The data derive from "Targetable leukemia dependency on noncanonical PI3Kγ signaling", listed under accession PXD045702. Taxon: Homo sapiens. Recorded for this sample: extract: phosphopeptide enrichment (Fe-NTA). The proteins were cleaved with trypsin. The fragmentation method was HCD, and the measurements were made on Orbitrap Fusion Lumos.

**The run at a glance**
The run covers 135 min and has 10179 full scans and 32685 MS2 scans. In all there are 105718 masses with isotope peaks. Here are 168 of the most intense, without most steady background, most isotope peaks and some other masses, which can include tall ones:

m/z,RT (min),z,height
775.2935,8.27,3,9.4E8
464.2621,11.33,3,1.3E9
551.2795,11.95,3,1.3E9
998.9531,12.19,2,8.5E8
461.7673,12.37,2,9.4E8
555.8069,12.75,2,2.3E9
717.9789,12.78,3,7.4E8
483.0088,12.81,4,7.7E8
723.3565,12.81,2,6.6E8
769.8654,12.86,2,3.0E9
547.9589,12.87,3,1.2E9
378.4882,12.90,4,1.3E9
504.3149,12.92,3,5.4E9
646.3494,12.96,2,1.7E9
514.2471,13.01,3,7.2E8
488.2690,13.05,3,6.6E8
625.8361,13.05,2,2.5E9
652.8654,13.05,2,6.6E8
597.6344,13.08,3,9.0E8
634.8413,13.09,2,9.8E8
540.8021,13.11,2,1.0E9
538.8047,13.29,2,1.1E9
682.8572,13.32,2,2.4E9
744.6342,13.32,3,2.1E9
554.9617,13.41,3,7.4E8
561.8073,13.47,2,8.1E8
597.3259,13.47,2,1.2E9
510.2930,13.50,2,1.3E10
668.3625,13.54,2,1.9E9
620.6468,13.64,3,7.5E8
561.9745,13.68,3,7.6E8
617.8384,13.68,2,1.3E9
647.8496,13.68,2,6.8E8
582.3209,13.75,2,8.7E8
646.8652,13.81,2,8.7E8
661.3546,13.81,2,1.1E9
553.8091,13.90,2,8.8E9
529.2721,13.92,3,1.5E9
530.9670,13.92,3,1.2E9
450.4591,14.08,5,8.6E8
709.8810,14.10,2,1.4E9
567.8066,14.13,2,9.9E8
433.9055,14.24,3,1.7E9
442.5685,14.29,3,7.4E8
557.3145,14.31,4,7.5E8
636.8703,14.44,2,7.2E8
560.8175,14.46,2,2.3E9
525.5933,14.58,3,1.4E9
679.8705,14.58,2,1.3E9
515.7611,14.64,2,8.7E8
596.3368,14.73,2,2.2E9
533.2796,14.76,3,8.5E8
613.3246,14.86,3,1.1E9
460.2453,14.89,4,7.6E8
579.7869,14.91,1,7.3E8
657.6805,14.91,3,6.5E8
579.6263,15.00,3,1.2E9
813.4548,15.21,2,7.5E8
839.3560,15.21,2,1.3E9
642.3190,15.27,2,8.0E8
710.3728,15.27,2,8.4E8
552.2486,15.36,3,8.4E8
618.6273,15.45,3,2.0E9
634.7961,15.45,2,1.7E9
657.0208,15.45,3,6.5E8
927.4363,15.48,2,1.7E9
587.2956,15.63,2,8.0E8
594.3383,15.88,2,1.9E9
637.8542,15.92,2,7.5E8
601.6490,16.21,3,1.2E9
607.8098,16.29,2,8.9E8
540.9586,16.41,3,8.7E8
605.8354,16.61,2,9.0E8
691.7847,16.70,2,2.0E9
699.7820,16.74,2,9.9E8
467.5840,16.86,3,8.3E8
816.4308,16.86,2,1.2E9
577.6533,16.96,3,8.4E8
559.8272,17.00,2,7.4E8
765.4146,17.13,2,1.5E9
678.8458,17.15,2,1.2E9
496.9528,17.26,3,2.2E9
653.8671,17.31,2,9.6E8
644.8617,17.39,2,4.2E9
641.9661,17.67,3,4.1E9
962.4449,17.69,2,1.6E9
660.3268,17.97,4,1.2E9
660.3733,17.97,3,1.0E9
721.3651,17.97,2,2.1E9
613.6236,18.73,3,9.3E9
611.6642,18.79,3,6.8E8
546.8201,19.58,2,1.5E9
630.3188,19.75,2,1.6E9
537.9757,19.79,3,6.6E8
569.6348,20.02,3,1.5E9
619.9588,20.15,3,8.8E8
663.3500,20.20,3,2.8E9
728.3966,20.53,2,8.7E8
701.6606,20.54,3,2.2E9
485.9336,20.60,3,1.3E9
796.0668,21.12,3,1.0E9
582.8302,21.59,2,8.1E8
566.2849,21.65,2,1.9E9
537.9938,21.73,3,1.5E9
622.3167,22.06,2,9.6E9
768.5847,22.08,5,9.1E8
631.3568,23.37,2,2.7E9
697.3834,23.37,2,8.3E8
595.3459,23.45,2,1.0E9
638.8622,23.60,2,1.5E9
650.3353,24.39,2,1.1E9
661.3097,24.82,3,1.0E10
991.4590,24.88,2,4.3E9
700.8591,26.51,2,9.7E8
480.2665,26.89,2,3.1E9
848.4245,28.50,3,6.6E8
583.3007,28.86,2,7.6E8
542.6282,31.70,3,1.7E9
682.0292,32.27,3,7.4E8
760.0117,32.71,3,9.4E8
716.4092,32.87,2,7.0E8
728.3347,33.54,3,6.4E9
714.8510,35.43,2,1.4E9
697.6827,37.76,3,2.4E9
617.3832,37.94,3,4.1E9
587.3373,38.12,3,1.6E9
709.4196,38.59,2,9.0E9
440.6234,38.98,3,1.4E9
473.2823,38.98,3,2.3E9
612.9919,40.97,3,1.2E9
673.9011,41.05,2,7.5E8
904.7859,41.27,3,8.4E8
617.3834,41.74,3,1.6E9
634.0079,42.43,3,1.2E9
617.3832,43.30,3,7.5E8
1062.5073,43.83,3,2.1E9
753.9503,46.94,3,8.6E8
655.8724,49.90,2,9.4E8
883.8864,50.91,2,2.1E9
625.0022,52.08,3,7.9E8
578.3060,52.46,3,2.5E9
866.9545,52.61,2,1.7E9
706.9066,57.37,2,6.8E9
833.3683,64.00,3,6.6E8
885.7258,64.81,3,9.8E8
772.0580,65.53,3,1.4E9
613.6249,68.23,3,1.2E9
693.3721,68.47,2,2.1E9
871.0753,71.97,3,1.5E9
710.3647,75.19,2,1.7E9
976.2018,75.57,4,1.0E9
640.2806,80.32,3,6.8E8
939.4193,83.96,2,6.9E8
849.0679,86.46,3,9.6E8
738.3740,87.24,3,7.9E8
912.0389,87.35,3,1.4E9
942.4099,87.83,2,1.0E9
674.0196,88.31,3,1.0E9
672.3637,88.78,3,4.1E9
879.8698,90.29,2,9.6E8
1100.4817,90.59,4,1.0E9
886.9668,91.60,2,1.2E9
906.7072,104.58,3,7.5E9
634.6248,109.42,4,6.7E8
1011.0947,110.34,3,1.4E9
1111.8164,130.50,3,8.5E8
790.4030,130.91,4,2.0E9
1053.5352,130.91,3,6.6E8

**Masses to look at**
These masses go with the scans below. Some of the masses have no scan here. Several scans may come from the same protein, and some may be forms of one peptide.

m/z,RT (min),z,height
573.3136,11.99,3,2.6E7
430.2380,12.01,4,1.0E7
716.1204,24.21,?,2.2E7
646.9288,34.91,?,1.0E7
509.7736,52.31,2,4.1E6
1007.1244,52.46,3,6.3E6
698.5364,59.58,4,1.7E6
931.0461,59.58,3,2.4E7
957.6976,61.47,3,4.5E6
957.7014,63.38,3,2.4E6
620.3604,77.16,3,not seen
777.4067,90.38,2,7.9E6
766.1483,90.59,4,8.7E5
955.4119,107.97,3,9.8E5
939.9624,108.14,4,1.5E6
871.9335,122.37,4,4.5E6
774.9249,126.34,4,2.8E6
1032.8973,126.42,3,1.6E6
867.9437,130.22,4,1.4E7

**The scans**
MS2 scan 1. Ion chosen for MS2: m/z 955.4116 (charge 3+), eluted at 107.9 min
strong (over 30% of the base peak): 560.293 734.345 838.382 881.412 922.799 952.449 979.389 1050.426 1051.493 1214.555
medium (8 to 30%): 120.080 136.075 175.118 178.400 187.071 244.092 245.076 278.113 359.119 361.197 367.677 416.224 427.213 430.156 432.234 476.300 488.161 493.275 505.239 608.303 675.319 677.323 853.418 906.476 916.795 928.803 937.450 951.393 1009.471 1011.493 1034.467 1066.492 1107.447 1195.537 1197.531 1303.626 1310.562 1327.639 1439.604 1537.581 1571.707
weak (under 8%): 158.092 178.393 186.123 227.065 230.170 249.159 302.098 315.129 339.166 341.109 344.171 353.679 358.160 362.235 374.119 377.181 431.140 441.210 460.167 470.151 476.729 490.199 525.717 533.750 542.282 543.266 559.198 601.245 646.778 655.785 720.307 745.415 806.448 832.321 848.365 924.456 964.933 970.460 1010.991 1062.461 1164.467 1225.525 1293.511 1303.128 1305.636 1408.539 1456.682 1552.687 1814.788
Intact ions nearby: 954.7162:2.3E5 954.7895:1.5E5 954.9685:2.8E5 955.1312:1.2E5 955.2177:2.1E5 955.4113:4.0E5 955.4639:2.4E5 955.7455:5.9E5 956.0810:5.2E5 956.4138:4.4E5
Putative IDs:
1) (tmtpro)-GMDS(ph)GFAGGEDEIYNVYDQAWR [confident]
Source protein: SNW domain-containing protein 1 (SNW1, Q13573)
Identified fragments: 120.08 immonium F; 136.08 immonium Y; 158.09 y1-NH3; 175.12 y1; 187.07 int(GE); 227.07 int(ED-H2O); 244.09 int(DQ); 245.08 int(ED); 278.11 int(YN); 302.10 int(GED); 315.13 int(DQA); 344.17 y2-NH3; 358.16 int(DEI); 359.12 int(GGED); 361.20 y2; 362.24 b1; 374.12 int(EDE); 377.18 int(YNV); 431.14 int(GEDE); 432.23 y3; 493.28 b2; 542.28 y4-H2O; 543.27 y4-NH3; 560.29 y4; 608.30 b3; 675.32 y5; 677.32 b4-H3PO4; 734.35 b5-H3PO4; 832.32 b5; 838.38 y6; 881.41 b6-H3PO4; 937.45 y7; 951.39 a6; 952.45 b7-H3PO4; 979.39 b6; 1009.47 b8-H3PO4; 1034.47 y8-NH3; 1050.43 b7; 1051.49 y8; 1066.49 b9-H3PO4; 1107.45 b8; 1164.47 b9; 1195.54 b10-H3PO4; 1197.53 y9-NH3; 1214.56 y9; 1293.51 b10; 1310.56 b11-H3PO4; 1327.64 y10; 1408.54 b11; 1439.60 b12-H3PO4; 1456.68 y11; 1537.58 b12; 1552.69 b13-H3PO4; 1571.71 y12; 1814.79 y15

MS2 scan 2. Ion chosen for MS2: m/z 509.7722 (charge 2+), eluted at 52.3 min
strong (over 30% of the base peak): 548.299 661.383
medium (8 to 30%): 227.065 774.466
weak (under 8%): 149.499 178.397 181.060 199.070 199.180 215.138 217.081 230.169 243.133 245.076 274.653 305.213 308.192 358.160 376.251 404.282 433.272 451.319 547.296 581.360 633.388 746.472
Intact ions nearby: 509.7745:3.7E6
Putative IDs: no reliable match

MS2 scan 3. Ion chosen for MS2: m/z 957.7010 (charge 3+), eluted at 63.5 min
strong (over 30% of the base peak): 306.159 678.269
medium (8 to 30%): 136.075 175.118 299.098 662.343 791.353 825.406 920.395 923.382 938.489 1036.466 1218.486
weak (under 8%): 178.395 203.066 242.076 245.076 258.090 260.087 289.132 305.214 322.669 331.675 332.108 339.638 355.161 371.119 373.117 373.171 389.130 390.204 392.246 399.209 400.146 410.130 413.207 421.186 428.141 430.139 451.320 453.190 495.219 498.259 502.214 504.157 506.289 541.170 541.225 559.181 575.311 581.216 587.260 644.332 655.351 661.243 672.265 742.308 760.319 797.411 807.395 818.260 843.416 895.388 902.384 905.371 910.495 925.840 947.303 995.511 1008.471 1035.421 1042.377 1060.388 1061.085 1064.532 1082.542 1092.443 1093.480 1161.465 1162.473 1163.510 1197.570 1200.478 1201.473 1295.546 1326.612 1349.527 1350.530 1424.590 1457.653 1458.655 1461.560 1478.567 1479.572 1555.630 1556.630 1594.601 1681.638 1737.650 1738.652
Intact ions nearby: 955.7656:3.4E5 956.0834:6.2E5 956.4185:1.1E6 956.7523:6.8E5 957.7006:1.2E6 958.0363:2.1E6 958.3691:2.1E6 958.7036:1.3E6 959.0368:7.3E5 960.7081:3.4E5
Putative IDs:
1) (tmtpro)-SNS(ph)SYLGSDEMGS(ph)GDELPC(cam)DMR [fairly confident]
Source protein: Phosphatidylinositol 3,4,5-trisphosphate-dependent Rac exchanger 1 protein (PREX1, Q8TCU6)
Identified fragments: 136.08 immonium Y; 175.12 y1; 203.07 int(SD); 242.08 int(GSD-H2O); 245.08 int(DE); 258.09 int(PC(cam)); 260.09 int(GSD); 289.13 y2-NH3; 305.21 intact tag; 306.16 y2; 332.11 int(SDE); 339.64 y5 2+; 373.12 int(PC(cam)D); 373.17 int(LGSD); 389.13 int(GSDE); 392.25 b1; 421.19 y3; 504.16 int(PC(cam)DM); 506.29 b2; 575.31 b3-H3PO4; 581.22 y4; 661.24 y5-NH3; 662.34 b4-H3PO4; 678.27 y5; 742.31 b4-H2O; 760.32 b4; 791.35 y6; 825.41 b5-H3PO4; 895.39 a5; 902.38 y7-H2O; 905.37 b5-H2O; 920.40 y7; 923.38 b5; 938.49 b6-H3PO4; 995.51 b7-H3PO4; 1008.47 a6; 1035.42 y8; 1036.47 b6; 1082.54 b8-H3PO4; 1092.44 y9; 1093.48 b7; 1161.47 y10-H3PO4; 1162.47 y10-H3PO4 iso1; 1197.57 b9-H3PO4; 1218.49 y11-H3PO4; 1295.55 b9; 1326.61 b10-H3PO4; 1349.53 y12-H3PO4; 1350.53 y12-H3PO4 iso1; 1424.59 b10; 1457.65 b11-H3PO4; 1458.66 b11-H3PO4 iso1; 1478.57 y13-H3PO4; 1479.57 y13-H3PO4 iso1; 1555.63 b11; 1556.63 b11 iso1; 1737.65 y16-H3PO4; 1738.65 y16-H3PO4 iso1

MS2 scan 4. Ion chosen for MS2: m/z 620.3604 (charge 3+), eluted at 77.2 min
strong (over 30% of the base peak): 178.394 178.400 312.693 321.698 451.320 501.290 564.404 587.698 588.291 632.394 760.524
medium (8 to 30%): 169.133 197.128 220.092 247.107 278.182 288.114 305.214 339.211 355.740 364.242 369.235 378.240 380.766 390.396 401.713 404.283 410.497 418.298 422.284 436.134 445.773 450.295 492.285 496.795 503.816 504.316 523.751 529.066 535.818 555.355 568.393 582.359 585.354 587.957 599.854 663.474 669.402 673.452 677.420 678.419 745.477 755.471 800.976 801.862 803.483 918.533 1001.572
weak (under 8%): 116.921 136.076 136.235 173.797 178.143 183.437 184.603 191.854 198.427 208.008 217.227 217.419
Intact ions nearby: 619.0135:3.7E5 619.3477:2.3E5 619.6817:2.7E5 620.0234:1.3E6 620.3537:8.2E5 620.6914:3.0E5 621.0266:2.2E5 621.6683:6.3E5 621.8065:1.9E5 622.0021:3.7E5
Putative IDs:
1) (tmtpro)-LHSLYT(ph)PVIK(tmtpro) [confident]
Source protein: Phosphatidylinositol 3,4,5-trisphosphate-dependent Rac exchanger 1 protein (PREX1, Q8TCU6)
Identified fragments: 136.08 immonium Y; 169.13 int(PV-CO); 197.13 int(PV); 278.18 b2 2+; 305.21 intact tag; 312.69 b3-H2O 2+; 321.70 b3 2+; 369.24 b4-H2O 2+; 378.24 b4 2+; 380.77 y4 2+; 418.30 b1; 422.28 y5-H3PO4 2+; 451.32 y1; 501.29 b6-H3PO4 2+; 503.82 y6-H3PO4 2+; 504.32 y6-H3PO4 2+ iso1; 555.36 b2; 564.40 y2; 587.70 p-H3PO4 3+; 663.47 y3; 755.47 b4; 760.52 y4; 918.53 b5; 1001.57 b6-H3PO4

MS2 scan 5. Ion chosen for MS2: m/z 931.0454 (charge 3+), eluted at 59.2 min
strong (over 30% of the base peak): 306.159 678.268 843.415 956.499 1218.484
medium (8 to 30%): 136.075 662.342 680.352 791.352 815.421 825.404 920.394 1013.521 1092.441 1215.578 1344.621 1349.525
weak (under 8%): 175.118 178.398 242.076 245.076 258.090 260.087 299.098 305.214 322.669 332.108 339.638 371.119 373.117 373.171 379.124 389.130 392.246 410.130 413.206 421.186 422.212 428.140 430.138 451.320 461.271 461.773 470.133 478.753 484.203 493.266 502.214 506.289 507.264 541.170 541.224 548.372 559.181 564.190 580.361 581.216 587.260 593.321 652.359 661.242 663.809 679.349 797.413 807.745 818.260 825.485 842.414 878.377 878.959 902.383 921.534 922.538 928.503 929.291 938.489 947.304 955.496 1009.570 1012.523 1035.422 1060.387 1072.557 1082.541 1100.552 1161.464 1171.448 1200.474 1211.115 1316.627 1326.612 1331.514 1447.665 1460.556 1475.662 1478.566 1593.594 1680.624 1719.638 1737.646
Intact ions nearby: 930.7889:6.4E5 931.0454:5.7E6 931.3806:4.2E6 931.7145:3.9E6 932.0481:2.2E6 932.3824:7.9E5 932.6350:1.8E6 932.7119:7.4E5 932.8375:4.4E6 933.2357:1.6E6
Relative to scan 3, this peptide measures about 79.97 Da lighter. Recurring here: scan 3's y3, y4, y5, y5 2+, y6, y7, y8 and y9. Shifted by that mass: scan 3's b4 to 680.35, b5 to 843.42, b6 to 956.50, b7 to 1013.52, b9 to 1215.58.
Putative IDs:
1) (tmtpro)-SNSSYLGSDEMGS(ph)GDELPC(cam)DMR [confident]
Source protein: Phosphatidylinositol 3,4,5-trisphosphate-dependent Rac exchanger 1 protein (PREX1, Q8TCU6)
Identified fragments: 136.08 immonium Y; 175.12 y1; 242.08 int(GSD-H2O); 245.08 int(DE); 258.09 int(PC(cam)); 260.09 int(GSD); 305.21 intact tag; 306.16 y2; 332.11 int(SDE); 339.64 y5 2+; 373.12 int(PC(cam)D); 373.17 int(LGSD); 389.13 int(GSDE); 392.25 b1; 421.19 y3; 506.29 b2; 564.19 y4-NH3; 581.22 y4; 593.32 b3; 652.36 a4; 661.24 y5-NH3; 662.34 b4-H2O; 678.27 y5; 680.35 b4; 791.35 y6; 815.42 a5; 825.40 b5-H2O; 843.42 b5; 902.38 y7-H2O; 920.39 y7; 928.50 a6; 938.49 b6-H2O; 956.50 b6; 1013.52 b7; 1035.42 y8; 1072.56 a8; 1082.54 b8-H2O; 1092.44 y9; 1100.55 b8; 1161.46 y10-H3PO4; 1215.58 b9; 1218.48 y11-H3PO4; 1316.63 a10; 1326.61 b10-H2O; 1344.62 b10; 1349.53 y12-H3PO4; 1447.67 a11; 1475.66 b11; 1478.57 y13-H3PO4; 1593.59 y14-H3PO4; 1680.62 y15-H3PO4; 1737.65 y16-H3PO4

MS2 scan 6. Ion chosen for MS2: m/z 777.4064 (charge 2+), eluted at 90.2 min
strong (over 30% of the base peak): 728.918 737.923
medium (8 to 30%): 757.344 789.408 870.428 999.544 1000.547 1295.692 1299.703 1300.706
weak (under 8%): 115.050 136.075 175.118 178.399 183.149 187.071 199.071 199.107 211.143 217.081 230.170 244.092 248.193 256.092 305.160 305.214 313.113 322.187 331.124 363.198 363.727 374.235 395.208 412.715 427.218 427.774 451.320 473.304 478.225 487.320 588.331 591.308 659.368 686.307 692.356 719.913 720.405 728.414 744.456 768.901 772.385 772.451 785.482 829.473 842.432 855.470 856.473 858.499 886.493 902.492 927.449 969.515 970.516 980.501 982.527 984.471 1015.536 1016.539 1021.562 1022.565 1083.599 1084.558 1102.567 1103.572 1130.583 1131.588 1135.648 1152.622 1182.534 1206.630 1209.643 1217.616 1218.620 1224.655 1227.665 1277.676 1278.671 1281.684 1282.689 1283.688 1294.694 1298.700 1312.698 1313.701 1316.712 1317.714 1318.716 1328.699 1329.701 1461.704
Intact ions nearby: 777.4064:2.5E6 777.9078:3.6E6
Putative IDs:
1) (tmtpro)-S(ph)INGSLYIFR [fairly confident]
Source protein: Phosphatidylinositol 3,4,5-trisphosphate-dependent Rac exchanger 1 protein (PREX1, Q8TCU6)
Identified fragments: 136.08 immonium Y; 175.12 y1; 305.16 y2-NH3; 305.21 intact tag; 322.19 y2; 487.32 b2-H3PO4; 728.41 p-H3PO4 2+; 768.90 p-NH3 2+; 855.47 y7; 858.50 b6-H3PO4; 969.52 y8; 1021.56 b7-H3PO4

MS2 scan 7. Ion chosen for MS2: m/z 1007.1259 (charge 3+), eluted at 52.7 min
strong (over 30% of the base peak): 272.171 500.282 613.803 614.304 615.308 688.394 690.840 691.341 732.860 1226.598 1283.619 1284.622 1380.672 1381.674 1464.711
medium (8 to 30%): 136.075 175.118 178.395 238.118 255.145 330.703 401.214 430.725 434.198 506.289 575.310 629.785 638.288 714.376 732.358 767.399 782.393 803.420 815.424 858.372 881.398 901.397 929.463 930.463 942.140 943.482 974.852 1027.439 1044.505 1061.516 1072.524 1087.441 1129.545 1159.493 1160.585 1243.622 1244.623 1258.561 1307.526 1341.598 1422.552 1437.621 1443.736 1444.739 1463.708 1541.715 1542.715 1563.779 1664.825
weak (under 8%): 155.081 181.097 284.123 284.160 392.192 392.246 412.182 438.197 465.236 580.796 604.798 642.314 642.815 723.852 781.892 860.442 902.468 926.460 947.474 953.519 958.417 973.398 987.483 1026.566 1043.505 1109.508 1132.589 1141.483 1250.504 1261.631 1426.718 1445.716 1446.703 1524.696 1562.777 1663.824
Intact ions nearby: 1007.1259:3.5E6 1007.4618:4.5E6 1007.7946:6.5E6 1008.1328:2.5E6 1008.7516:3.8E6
Putative IDs:
1) (tmtpro)-SNS(ph)IDGSNVTVT(ph)PGPGEQTVDVEPR [confident]
Source protein: Transcriptional-regulating factor 1 (TRERF1, Q96PN7)
Identified fragments: 155.08 int(PG); 175.12 y1; 255.15 y2-NH3; 272.17 y2; 284.12 int(PGE); 392.25 b1; 401.21 y3; 412.18 int(PGEQ); 438.20 int(PGPGE); 500.28 y4; 506.29 b2; 575.31 b3-H3PO4; 604.80 y11-H2O 2+; 613.80 y11 2+; 614.30 y11 2+ iso1; 615.31 y5; 642.31 y12 2+; 642.82 y12 2+ iso1; 688.39 b4-H3PO4; 690.84 y13 2+; 691.34 y13 2+ iso1; 714.38 y6; 732.36 y14-H3PO4 2+; 732.86 y14-H3PO4 2+ iso1; 781.89 y15-H3PO4 2+; 803.42 b5-H3PO4; 815.42 y7; 860.44 b6-H3PO4; 881.40 y16 2+; 901.40 b5; 926.46 y8-NH3; 943.48 y8; 947.47 b7-H3PO4; 958.42 b6; 1027.44 b7-H2O; 1061.52 b8-H3PO4; 1072.52 y9; 1129.55 y10; 1141.48 b8-H2O; 1159.49 b8; 1160.59 b9-H3PO4; 1226.60 y11; 1258.56 b9; 1261.63 b10-H3PO4; 1283.62 y12; 1284.62 y12 iso1; 1341.60 b10-H2O; 1380.67 y13; 1381.67 y13 iso1; 1463.71 y14-H3PO4; 1464.71 y14-H3PO4 iso1; 1541.72 b12-H3PO4; 1542.72 b12-H3PO4 iso1; 1562.78 y15-H3PO4; 1563.78 y15-H3PO4 iso1; 1663.82 y16-H3PO4; 1664.83 y16-H3PO4 iso1

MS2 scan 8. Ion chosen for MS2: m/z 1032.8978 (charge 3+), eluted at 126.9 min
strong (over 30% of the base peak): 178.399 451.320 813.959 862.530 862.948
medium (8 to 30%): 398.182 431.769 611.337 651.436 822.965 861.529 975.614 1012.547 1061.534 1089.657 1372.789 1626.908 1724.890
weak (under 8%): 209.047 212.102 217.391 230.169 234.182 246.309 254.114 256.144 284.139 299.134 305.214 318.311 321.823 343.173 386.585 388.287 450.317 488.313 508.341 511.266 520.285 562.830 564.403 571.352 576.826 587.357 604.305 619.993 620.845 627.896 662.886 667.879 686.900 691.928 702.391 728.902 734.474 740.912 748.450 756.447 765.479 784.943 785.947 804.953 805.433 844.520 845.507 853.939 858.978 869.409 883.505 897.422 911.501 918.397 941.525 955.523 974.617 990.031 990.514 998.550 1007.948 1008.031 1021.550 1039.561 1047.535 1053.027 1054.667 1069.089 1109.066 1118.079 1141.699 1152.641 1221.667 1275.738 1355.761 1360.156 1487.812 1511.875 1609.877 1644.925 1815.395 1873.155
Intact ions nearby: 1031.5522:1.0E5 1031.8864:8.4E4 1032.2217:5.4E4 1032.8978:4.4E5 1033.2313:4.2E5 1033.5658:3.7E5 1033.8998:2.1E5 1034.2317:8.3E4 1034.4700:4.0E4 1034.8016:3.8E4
Putative IDs:
1) (tmtpro)-GRS(ph)LIQISIQEDPWNLPNSIK(tmtpro) [confident]
Source protein: Phosphatidylinositol 3,4,5-trisphosphate-dependent Rac exchanger 1 protein (PREX1, Q8TCU6)
Identified fragments: 212.10 int(PN); 256.14 int(PW-CO); 284.14 int(PW); 299.13 int(PNS); 305.21 intact tag; 343.17 b3 2+; 398.18 int(PWN); 431.77 y5 2+; 451.32 y1; 488.31 y6 2+; 511.27 int(PWNL); 520.29 b6 2+; 564.40 y2; 571.35 b8-H3PO4 2+; 576.83 b7 2+; 587.36 b3-H3PO4; 611.34 b8-H2O 2+; 627.90 b9-H3PO4 2+; 651.44 y3; 667.88 b9-H2O 2+; 686.90 y9 2+; 691.93 b10-H3PO4 2+; 740.91 b10 2+; 748.45 y4-NH3; 756.45 b11-H3PO4 2+; 765.48 y4; 805.43 b11 2+; 813.96 b12-H3PO4 2+; 844.52 y5-H2O; 845.51 y5-NH3; 853.94 b12-H2O 2+; 862.53 y5; 862.95 b12 2+; 883.51 a5; 911.50 b5; 955.52 b14-H3PO4 2+; 975.61 y6; 1012.55 b15-H3PO4 2+; 1021.55 b6-H2O; 1039.56 b6; 1053.03 b15-NH3 2+; 1054.67 b7-H3PO4; 1061.53 b15 2+; 1069.09 b16-H3PO4 2+; 1089.66 y7; 1109.07 b16-H2O 2+; 1118.08 b16 2+; 1141.70 b8-H3PO4; 1152.64 b7; 1221.67 b8-H2O; 1275.74 y8; 1355.76 y9-NH3; 1372.79 y9; 1487.81 y10; 1511.88 b11-H3PO4; 1626.91 b12-H3PO4; 1724.89 b12

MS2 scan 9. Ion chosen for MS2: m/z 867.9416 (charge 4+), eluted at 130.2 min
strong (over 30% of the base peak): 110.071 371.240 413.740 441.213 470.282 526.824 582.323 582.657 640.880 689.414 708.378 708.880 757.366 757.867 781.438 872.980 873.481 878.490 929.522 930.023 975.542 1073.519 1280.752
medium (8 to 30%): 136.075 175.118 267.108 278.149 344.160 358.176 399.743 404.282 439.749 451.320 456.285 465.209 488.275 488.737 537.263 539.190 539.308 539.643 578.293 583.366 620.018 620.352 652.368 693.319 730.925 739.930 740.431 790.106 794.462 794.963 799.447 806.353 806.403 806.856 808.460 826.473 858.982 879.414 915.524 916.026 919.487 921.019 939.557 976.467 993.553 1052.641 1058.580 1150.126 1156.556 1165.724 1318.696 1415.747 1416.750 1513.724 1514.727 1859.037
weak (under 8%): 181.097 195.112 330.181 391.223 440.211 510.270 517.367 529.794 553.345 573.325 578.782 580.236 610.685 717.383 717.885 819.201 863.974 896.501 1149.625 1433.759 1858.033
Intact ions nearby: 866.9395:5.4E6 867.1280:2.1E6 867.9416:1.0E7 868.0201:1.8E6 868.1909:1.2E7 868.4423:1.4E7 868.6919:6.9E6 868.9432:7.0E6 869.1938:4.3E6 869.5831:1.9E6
Putative IDs:
1) (tmtpro)-VLGDHLLLDPTHELPPYT(ph)PPPMLS(ph)PVR [confident]
Source protein: Transcriptional-regulating factor 1 (TRERF1, Q96PN7)
Identified fragments: 110.07 immonium H; 136.08 immonium Y; 175.12 y1; 195.11 int(PP); 267.11 int(HE); 358.18 int(PPY); 371.24 y3; 391.22 y7-H3PO4 2+; 404.28 b1; 413.74 b5 2+; 439.75 y8-H3PO4 2+; 440.21 y7 2+; 465.21 int(PTHE); 470.28 b6 2+; 488.28 y9-H3PO4 2+; 488.74 y8 2+; 517.37 b2; 526.82 b7 2+; 537.26 y9 2+; 539.19 int(PPYT(ph)); 539.31 b12 3+; 539.64 b12 3+ iso1; 553.35 y5-H3PO4; 578.29 int(PTHEL); 578.78 y10-H3PO4 2+; 582.32 b13 3+; 582.66 b13 3+ iso1; 583.37 b8 2+; 620.02 b14 3+; 620.35 b14 3+ iso1; 640.88 b9 2+; 652.37 b15 3+; 689.41 b4; 730.93 b11-H2O 2+; 739.93 b11 2+; 740.43 b11 2+ iso1; 757.37 y13-H3PO4 2+; 757.87 y13-H3PO4 2+ iso1; 781.44 y7-H3PO4; 799.45 b12-H2O 2+; 806.35 y13 2+; 806.86 y13 2+ iso1; 808.46 b12 2+; 826.47 b5; 863.97 b13-H2O 2+; 872.98 b13 2+; 873.48 b13 2+ iso1; 878.49 y8-H3PO4; 879.41 y7; 929.52 b14 2+; 930.02 b14 2+ iso1; 939.56 b6; 975.54 y9-H3PO4; 976.47 y8; 1052.64 b7; 1073.52 y9; 1149.63 b18-H3PO4 2+; 1150.13 b18-H3PO4 2+ iso1; 1156.56 y10-H3PO4; 1165.72 b8; 1280.75 b9; 1513.72 y13-H3PO4; 1514.73 y13-H3PO4 iso1; 1858.03 b14; 1859.04 b14 iso1

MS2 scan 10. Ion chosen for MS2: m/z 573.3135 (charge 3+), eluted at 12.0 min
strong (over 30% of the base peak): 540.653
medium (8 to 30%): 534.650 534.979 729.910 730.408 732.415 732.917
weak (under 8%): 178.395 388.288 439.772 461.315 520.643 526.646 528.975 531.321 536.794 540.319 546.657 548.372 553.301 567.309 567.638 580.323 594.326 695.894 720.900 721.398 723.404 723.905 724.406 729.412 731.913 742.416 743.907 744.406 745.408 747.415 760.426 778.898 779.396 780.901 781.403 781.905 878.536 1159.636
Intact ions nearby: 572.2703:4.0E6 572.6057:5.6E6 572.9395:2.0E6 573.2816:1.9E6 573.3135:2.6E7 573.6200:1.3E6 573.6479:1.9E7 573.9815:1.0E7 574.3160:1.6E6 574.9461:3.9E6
Putative IDs:
1) (tmtpro)-RPS(ph)DSSRPK(tmtpro) [fairly confident]
Source protein: SNW domain-containing protein 1 (SNW1, Q13573)
Identified fragments: 439.77 y5 2+; 461.32 b1; 536.79 b7-H3PO4 2+; 540.65 p-H3PO4 3+; 548.37 y2; 567.31 p-H2O 3+; 567.64 p-NH3 3+; 580.32 y8-H3PO4 2+; 742.42 b4-H3PO4; 878.54 y5; 1159.64 y8-H3PO4

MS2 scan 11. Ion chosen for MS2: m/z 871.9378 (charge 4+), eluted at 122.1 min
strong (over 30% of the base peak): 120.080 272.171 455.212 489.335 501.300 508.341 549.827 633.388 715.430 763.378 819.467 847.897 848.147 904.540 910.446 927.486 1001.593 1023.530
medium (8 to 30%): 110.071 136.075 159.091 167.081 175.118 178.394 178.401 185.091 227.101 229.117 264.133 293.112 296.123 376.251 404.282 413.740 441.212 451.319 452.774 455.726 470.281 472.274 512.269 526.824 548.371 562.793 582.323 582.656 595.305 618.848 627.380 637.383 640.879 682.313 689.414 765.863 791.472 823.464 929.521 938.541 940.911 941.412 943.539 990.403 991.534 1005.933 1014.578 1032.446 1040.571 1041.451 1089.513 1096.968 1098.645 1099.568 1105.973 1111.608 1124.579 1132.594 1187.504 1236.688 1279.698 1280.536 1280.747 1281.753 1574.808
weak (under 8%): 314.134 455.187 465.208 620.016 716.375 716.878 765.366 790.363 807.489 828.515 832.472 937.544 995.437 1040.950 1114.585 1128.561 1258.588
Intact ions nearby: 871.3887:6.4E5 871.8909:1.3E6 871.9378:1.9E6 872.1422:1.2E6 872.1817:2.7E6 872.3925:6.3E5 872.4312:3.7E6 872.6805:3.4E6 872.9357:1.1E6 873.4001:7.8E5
Compared with scan 9, this peptide measures about 15.98 Da heavier. The peaks in common include that scan's b6 2+, b7 2+, b9, b9 2+, b13 3+, b14 2+, b14 3+ and y1. Shifted by that mass: that scan's y9 to 1089.51.
Putative IDs:
1) (tmtpro)-VLGDHLLLDPTHELPPYT(ph)PPPM(ox)LS(ph)PVR [leaning]
2) (tmtpro)-VLGDHLLLDPTHELPPY(ph)TPPPM(ox)LS(ph)PVR [doubtful]
Too few site-determining ions to place the modification firmly.
Source protein: Transcriptional-regulating factor 1 (TRERF1, Q96PN7)
Identified fragments (first sequence): 110.07 immonium H; 136.08 immonium Y; 175.12 y1; 404.28 b1; 413.74 b5 2+; 470.28 b6 2+; 526.82 b7 2+; 582.32 b13 3+; 582.66 b13 3+ iso1; 620.02 b14 3+; 640.88 b9 2+; 689.41 b4; 765.37 y13-H3PO4 2+; 765.86 y13-H3PO4 2+ iso1; 929.52 b14 2+; 991.53 y9-H3PO4; 995.44 y16-NH3 2+; 1089.51 y9; 1280.75 b9; 1281.75 b9 iso1

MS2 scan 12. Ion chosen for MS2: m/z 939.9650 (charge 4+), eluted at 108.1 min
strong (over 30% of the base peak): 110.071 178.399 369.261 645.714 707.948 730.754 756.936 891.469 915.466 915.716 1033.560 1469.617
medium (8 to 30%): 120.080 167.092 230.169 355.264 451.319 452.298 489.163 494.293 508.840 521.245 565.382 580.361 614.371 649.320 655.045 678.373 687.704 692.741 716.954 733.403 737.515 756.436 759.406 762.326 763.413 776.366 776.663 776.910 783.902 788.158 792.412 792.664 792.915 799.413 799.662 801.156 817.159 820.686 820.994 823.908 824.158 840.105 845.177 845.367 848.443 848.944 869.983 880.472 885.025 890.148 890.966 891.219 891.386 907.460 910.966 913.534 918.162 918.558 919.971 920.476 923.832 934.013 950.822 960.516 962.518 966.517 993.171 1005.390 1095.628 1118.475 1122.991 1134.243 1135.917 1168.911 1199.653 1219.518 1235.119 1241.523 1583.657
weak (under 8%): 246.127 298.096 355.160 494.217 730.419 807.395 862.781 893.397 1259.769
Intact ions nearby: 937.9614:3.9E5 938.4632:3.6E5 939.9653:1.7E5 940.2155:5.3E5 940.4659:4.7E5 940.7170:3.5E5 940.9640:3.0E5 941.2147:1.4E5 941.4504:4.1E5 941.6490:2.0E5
Putative IDs:
1) (tmtpro)-K(tmtpro)PS(ph)LIGLDPEQGHLNPMSYTQHC(cam)ITTM [confident]
Source protein: Phosphatidylinositol 3,4,5-trisphosphate-dependent Rac exchanger 1 protein (PREX1, Q8TCU6)
Identified fragments: 110.07 immonium H; 355.16 int(PEQ); 369.26 b1 2+; 452.30 b3-H3PO4 2+; 508.84 b4-H3PO4 2+; 565.38 b5-H3PO4 2+; 614.37 b5 2+; 687.70 b13 3+; 707.95 b8-H3PO4 2+; 737.52 b1; 756.94 b8 2+; 762.33 y6; 763.41 b15 3+; 820.99 b10-H3PO4 2+; 869.98 b10 2+; 885.03 b11-H3PO4 2+; 913.53 b12-H3PO4 2+; 915.47 p-H3PO4 4+; 915.72 p-H3PO4 4+ iso1; 934.01 b11 2+; 962.52 b12 2+; 1095.63 b15-H3PO4 2+; 1122.99 y19 2+; 1241.52 y10; 1469.62 y12; 1583.66 y13

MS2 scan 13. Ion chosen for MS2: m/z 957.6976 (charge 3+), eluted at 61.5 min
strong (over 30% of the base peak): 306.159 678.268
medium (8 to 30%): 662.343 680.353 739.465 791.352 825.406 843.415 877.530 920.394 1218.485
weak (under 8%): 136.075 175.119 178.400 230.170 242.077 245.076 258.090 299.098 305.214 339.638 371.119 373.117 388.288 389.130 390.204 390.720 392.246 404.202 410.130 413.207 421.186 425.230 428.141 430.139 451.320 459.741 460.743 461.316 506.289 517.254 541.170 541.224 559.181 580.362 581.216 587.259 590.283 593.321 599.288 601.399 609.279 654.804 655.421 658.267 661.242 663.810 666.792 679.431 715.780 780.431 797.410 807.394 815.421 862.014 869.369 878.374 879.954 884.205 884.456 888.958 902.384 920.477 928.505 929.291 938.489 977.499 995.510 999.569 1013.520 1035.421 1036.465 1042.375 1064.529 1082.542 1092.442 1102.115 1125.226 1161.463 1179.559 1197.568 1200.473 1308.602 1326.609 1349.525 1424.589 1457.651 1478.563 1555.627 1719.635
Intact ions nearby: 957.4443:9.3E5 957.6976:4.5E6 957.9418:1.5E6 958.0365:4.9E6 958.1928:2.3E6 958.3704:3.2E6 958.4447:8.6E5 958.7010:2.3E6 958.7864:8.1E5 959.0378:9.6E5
Same precursor as scan 3, but 2 min earlier. A modification may sit on another residue here, which would move the fragments between the two sites. Shared peaks include that scan's y3, y4, y5, y5 2+, y6, y7, y8 and y9.
Putative IDs:
1) (tmtpro)-SNSSYLGS(ph)DEMGS(ph)GDELPC(cam)DMR [fairly confident]
2) (tmtpro)-SNSS(ph)YLGSDEMGS(ph)GDELPC(cam)DMR [doubtful]
Too few site-determining ions to place the modification firmly.
Source protein: Phosphatidylinositol 3,4,5-trisphosphate-dependent Rac exchanger 1 protein (PREX1, Q8TCU6)
Identified fragments (first sequence): 136.08 immonium Y; 175.12 y1; 245.08 int(DE); 258.09 int(PC(cam)); 305.21 intact tag; 306.16 y2; 339.64 y5 2+; 373.12 int(PC(cam)D); 392.25 b1; 421.19 y3; 506.29 b2; 581.22 y4; 593.32 b3; 661.24 y5-NH3; 662.34 b4-H2O; 678.27 y5; 680.35 b4; 791.35 y6; 815.42 a5; 825.41 b5-H2O; 843.42 b5; 902.38 y7-H2O; 920.39 y7; 938.49 b6-H2O; 995.51 b7-H2O; 1013.52 b7; 1035.42 y8; 1082.54 b8-H3PO4; 1092.44 y9; 1161.46 y10-H3PO4; 1197.57 b9-H3PO4; 1218.49 y11-H3PO4; 1326.61 b10-H3PO4; 1349.53 y12-H3PO4; 1424.59 b10; 1457.65 b11-H3PO4; 1478.56 y13-H3PO4; 1555.63 b11

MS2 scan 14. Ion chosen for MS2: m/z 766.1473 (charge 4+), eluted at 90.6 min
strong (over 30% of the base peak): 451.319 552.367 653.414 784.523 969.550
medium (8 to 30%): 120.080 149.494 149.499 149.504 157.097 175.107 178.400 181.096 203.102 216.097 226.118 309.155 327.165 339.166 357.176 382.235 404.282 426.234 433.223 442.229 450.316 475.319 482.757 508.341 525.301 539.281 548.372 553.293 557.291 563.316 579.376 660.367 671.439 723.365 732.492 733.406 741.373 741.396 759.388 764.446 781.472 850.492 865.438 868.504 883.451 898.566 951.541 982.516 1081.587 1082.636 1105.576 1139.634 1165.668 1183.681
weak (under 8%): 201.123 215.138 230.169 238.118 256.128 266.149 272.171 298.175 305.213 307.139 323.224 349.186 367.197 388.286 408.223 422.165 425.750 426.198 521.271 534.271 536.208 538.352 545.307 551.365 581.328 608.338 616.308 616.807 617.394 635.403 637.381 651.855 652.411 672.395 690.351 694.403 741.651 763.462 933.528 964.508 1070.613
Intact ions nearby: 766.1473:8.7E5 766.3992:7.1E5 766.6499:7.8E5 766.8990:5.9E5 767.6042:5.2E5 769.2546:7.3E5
Putative IDs:
1) (ac)-ALIMEPVSK(tmtpro)WS(ph)PSQVVDWMK(tmtpro) [tentative]
2) (ac)-ALIMEPVS(ph)K(tmtpro)WSPSQVVDWMK(tmtpro) [doubtful]
3) (ac)-ALIMEPVSK(tmtpro)WSPS(ph)QVVDWMK(tmtpro) [doubtful]
Too few site-determining ions to place the modification firmly.
Source protein: Connector enhancer of kinase suppressor of ras 2 (CNKSR2, Q8WXI2)
Identified fragments (first sequence): 433.22 y4-H2O 2+; 442.23 y4 2+; 451.32 y1; 482.76 y5-H2O 2+; 741.65 p-H3PO4 4+; 865.44 b8-H2O; 883.45 b8; 964.51 y5-H2O; 982.52 y5; 1081.59 y6

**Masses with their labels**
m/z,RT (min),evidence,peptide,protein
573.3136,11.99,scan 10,(tmtpro)-RPS(ph)DSSRPK(tmtpro),SNW1
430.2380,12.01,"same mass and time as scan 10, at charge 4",(tmtpro)-RPS(ph)DSSRPK(tmtpro),SNW1
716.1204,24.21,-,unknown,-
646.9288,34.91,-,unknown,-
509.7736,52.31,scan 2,unknown,-
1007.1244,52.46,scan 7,(tmtpro)-SNS(ph)IDGSNVTVT(ph)PGPGEQTVDVEPR,TRERF1
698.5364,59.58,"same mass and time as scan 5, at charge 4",(tmtpro)-SNSSYLGSDEMGS(ph)GDELPC(cam)DMR,PREX1
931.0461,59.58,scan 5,(tmtpro)-SNSSYLGSDEMGS(ph)GDELPC(cam)DMR,PREX1
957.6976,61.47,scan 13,(tmtpro)-SNSSYLGS(ph)DEMGS(ph)GDELPC(cam)DMR (site uncertain),PREX1
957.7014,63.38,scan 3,(tmtpro)-SNS(ph)SYLGSDEMGS(ph)GDELPC(cam)DMR,PREX1
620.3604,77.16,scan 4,(tmtpro)-LHSLYT(ph)PVIK(tmtpro),PREX1
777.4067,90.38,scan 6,(tmtpro)-S(ph)INGSLYIFR,PREX1
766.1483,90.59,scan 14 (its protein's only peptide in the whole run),(ac)-ALIMEPVSK(tmtpro)WS(ph)PSQVVDWMK(tmtpro) (site uncertain),CNKSR2 (rests on one peptide)
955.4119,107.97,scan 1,(tmtpro)-GMDS(ph)GFAGGEDEIYNVYDQAWR,SNW1
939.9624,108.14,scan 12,(tmtpro)-K(tmtpro)PS(ph)LIGLDPEQGHLNPMSYTQHC(cam)ITTM,PREX1
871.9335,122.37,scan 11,(tmtpro)-VLGDHLLLDPTHELPPYT(ph)PPPM(ox)LS(ph)PVR (site uncertain),TRERF1
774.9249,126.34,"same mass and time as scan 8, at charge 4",(tmtpro)-GRS(ph)LIQISIQEDPWNLPNSIK(tmtpro),PREX1
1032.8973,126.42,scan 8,(tmtpro)-GRS(ph)LIQISIQEDPWNLPNSIK(tmtpro),PREX1
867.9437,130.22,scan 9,(tmtpro)-VLGDHLLLDPTHELPPYT(ph)PPPMLS(ph)PVR,TRERF1

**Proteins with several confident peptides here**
- Scans 1 and 10: 2 peptides of SNW domain-containing protein 1 (SNW1, Q13573). These scans cover residues 417-438 and 516-524 of its 536 residues.
- Scans 3, 4, 5, 6, 8, 12 and 13: 5 peptides of Phosphatidylinositol 3,4,5-trisphosphate-dependent Rac exchanger 1 protein (PREX1, Q8TCU6). These scans cover residues 319-328, 521-530, 999-1025, 1188-1209 and 1270-1290 of its 1659 residues.
- Scans 7, 9 and 11: 2 peptides of Transcriptional-regulating factor 1 (TRERF1, Q96PN7). These scans cover residues 692-718 and 756-780 of its 1200 residues.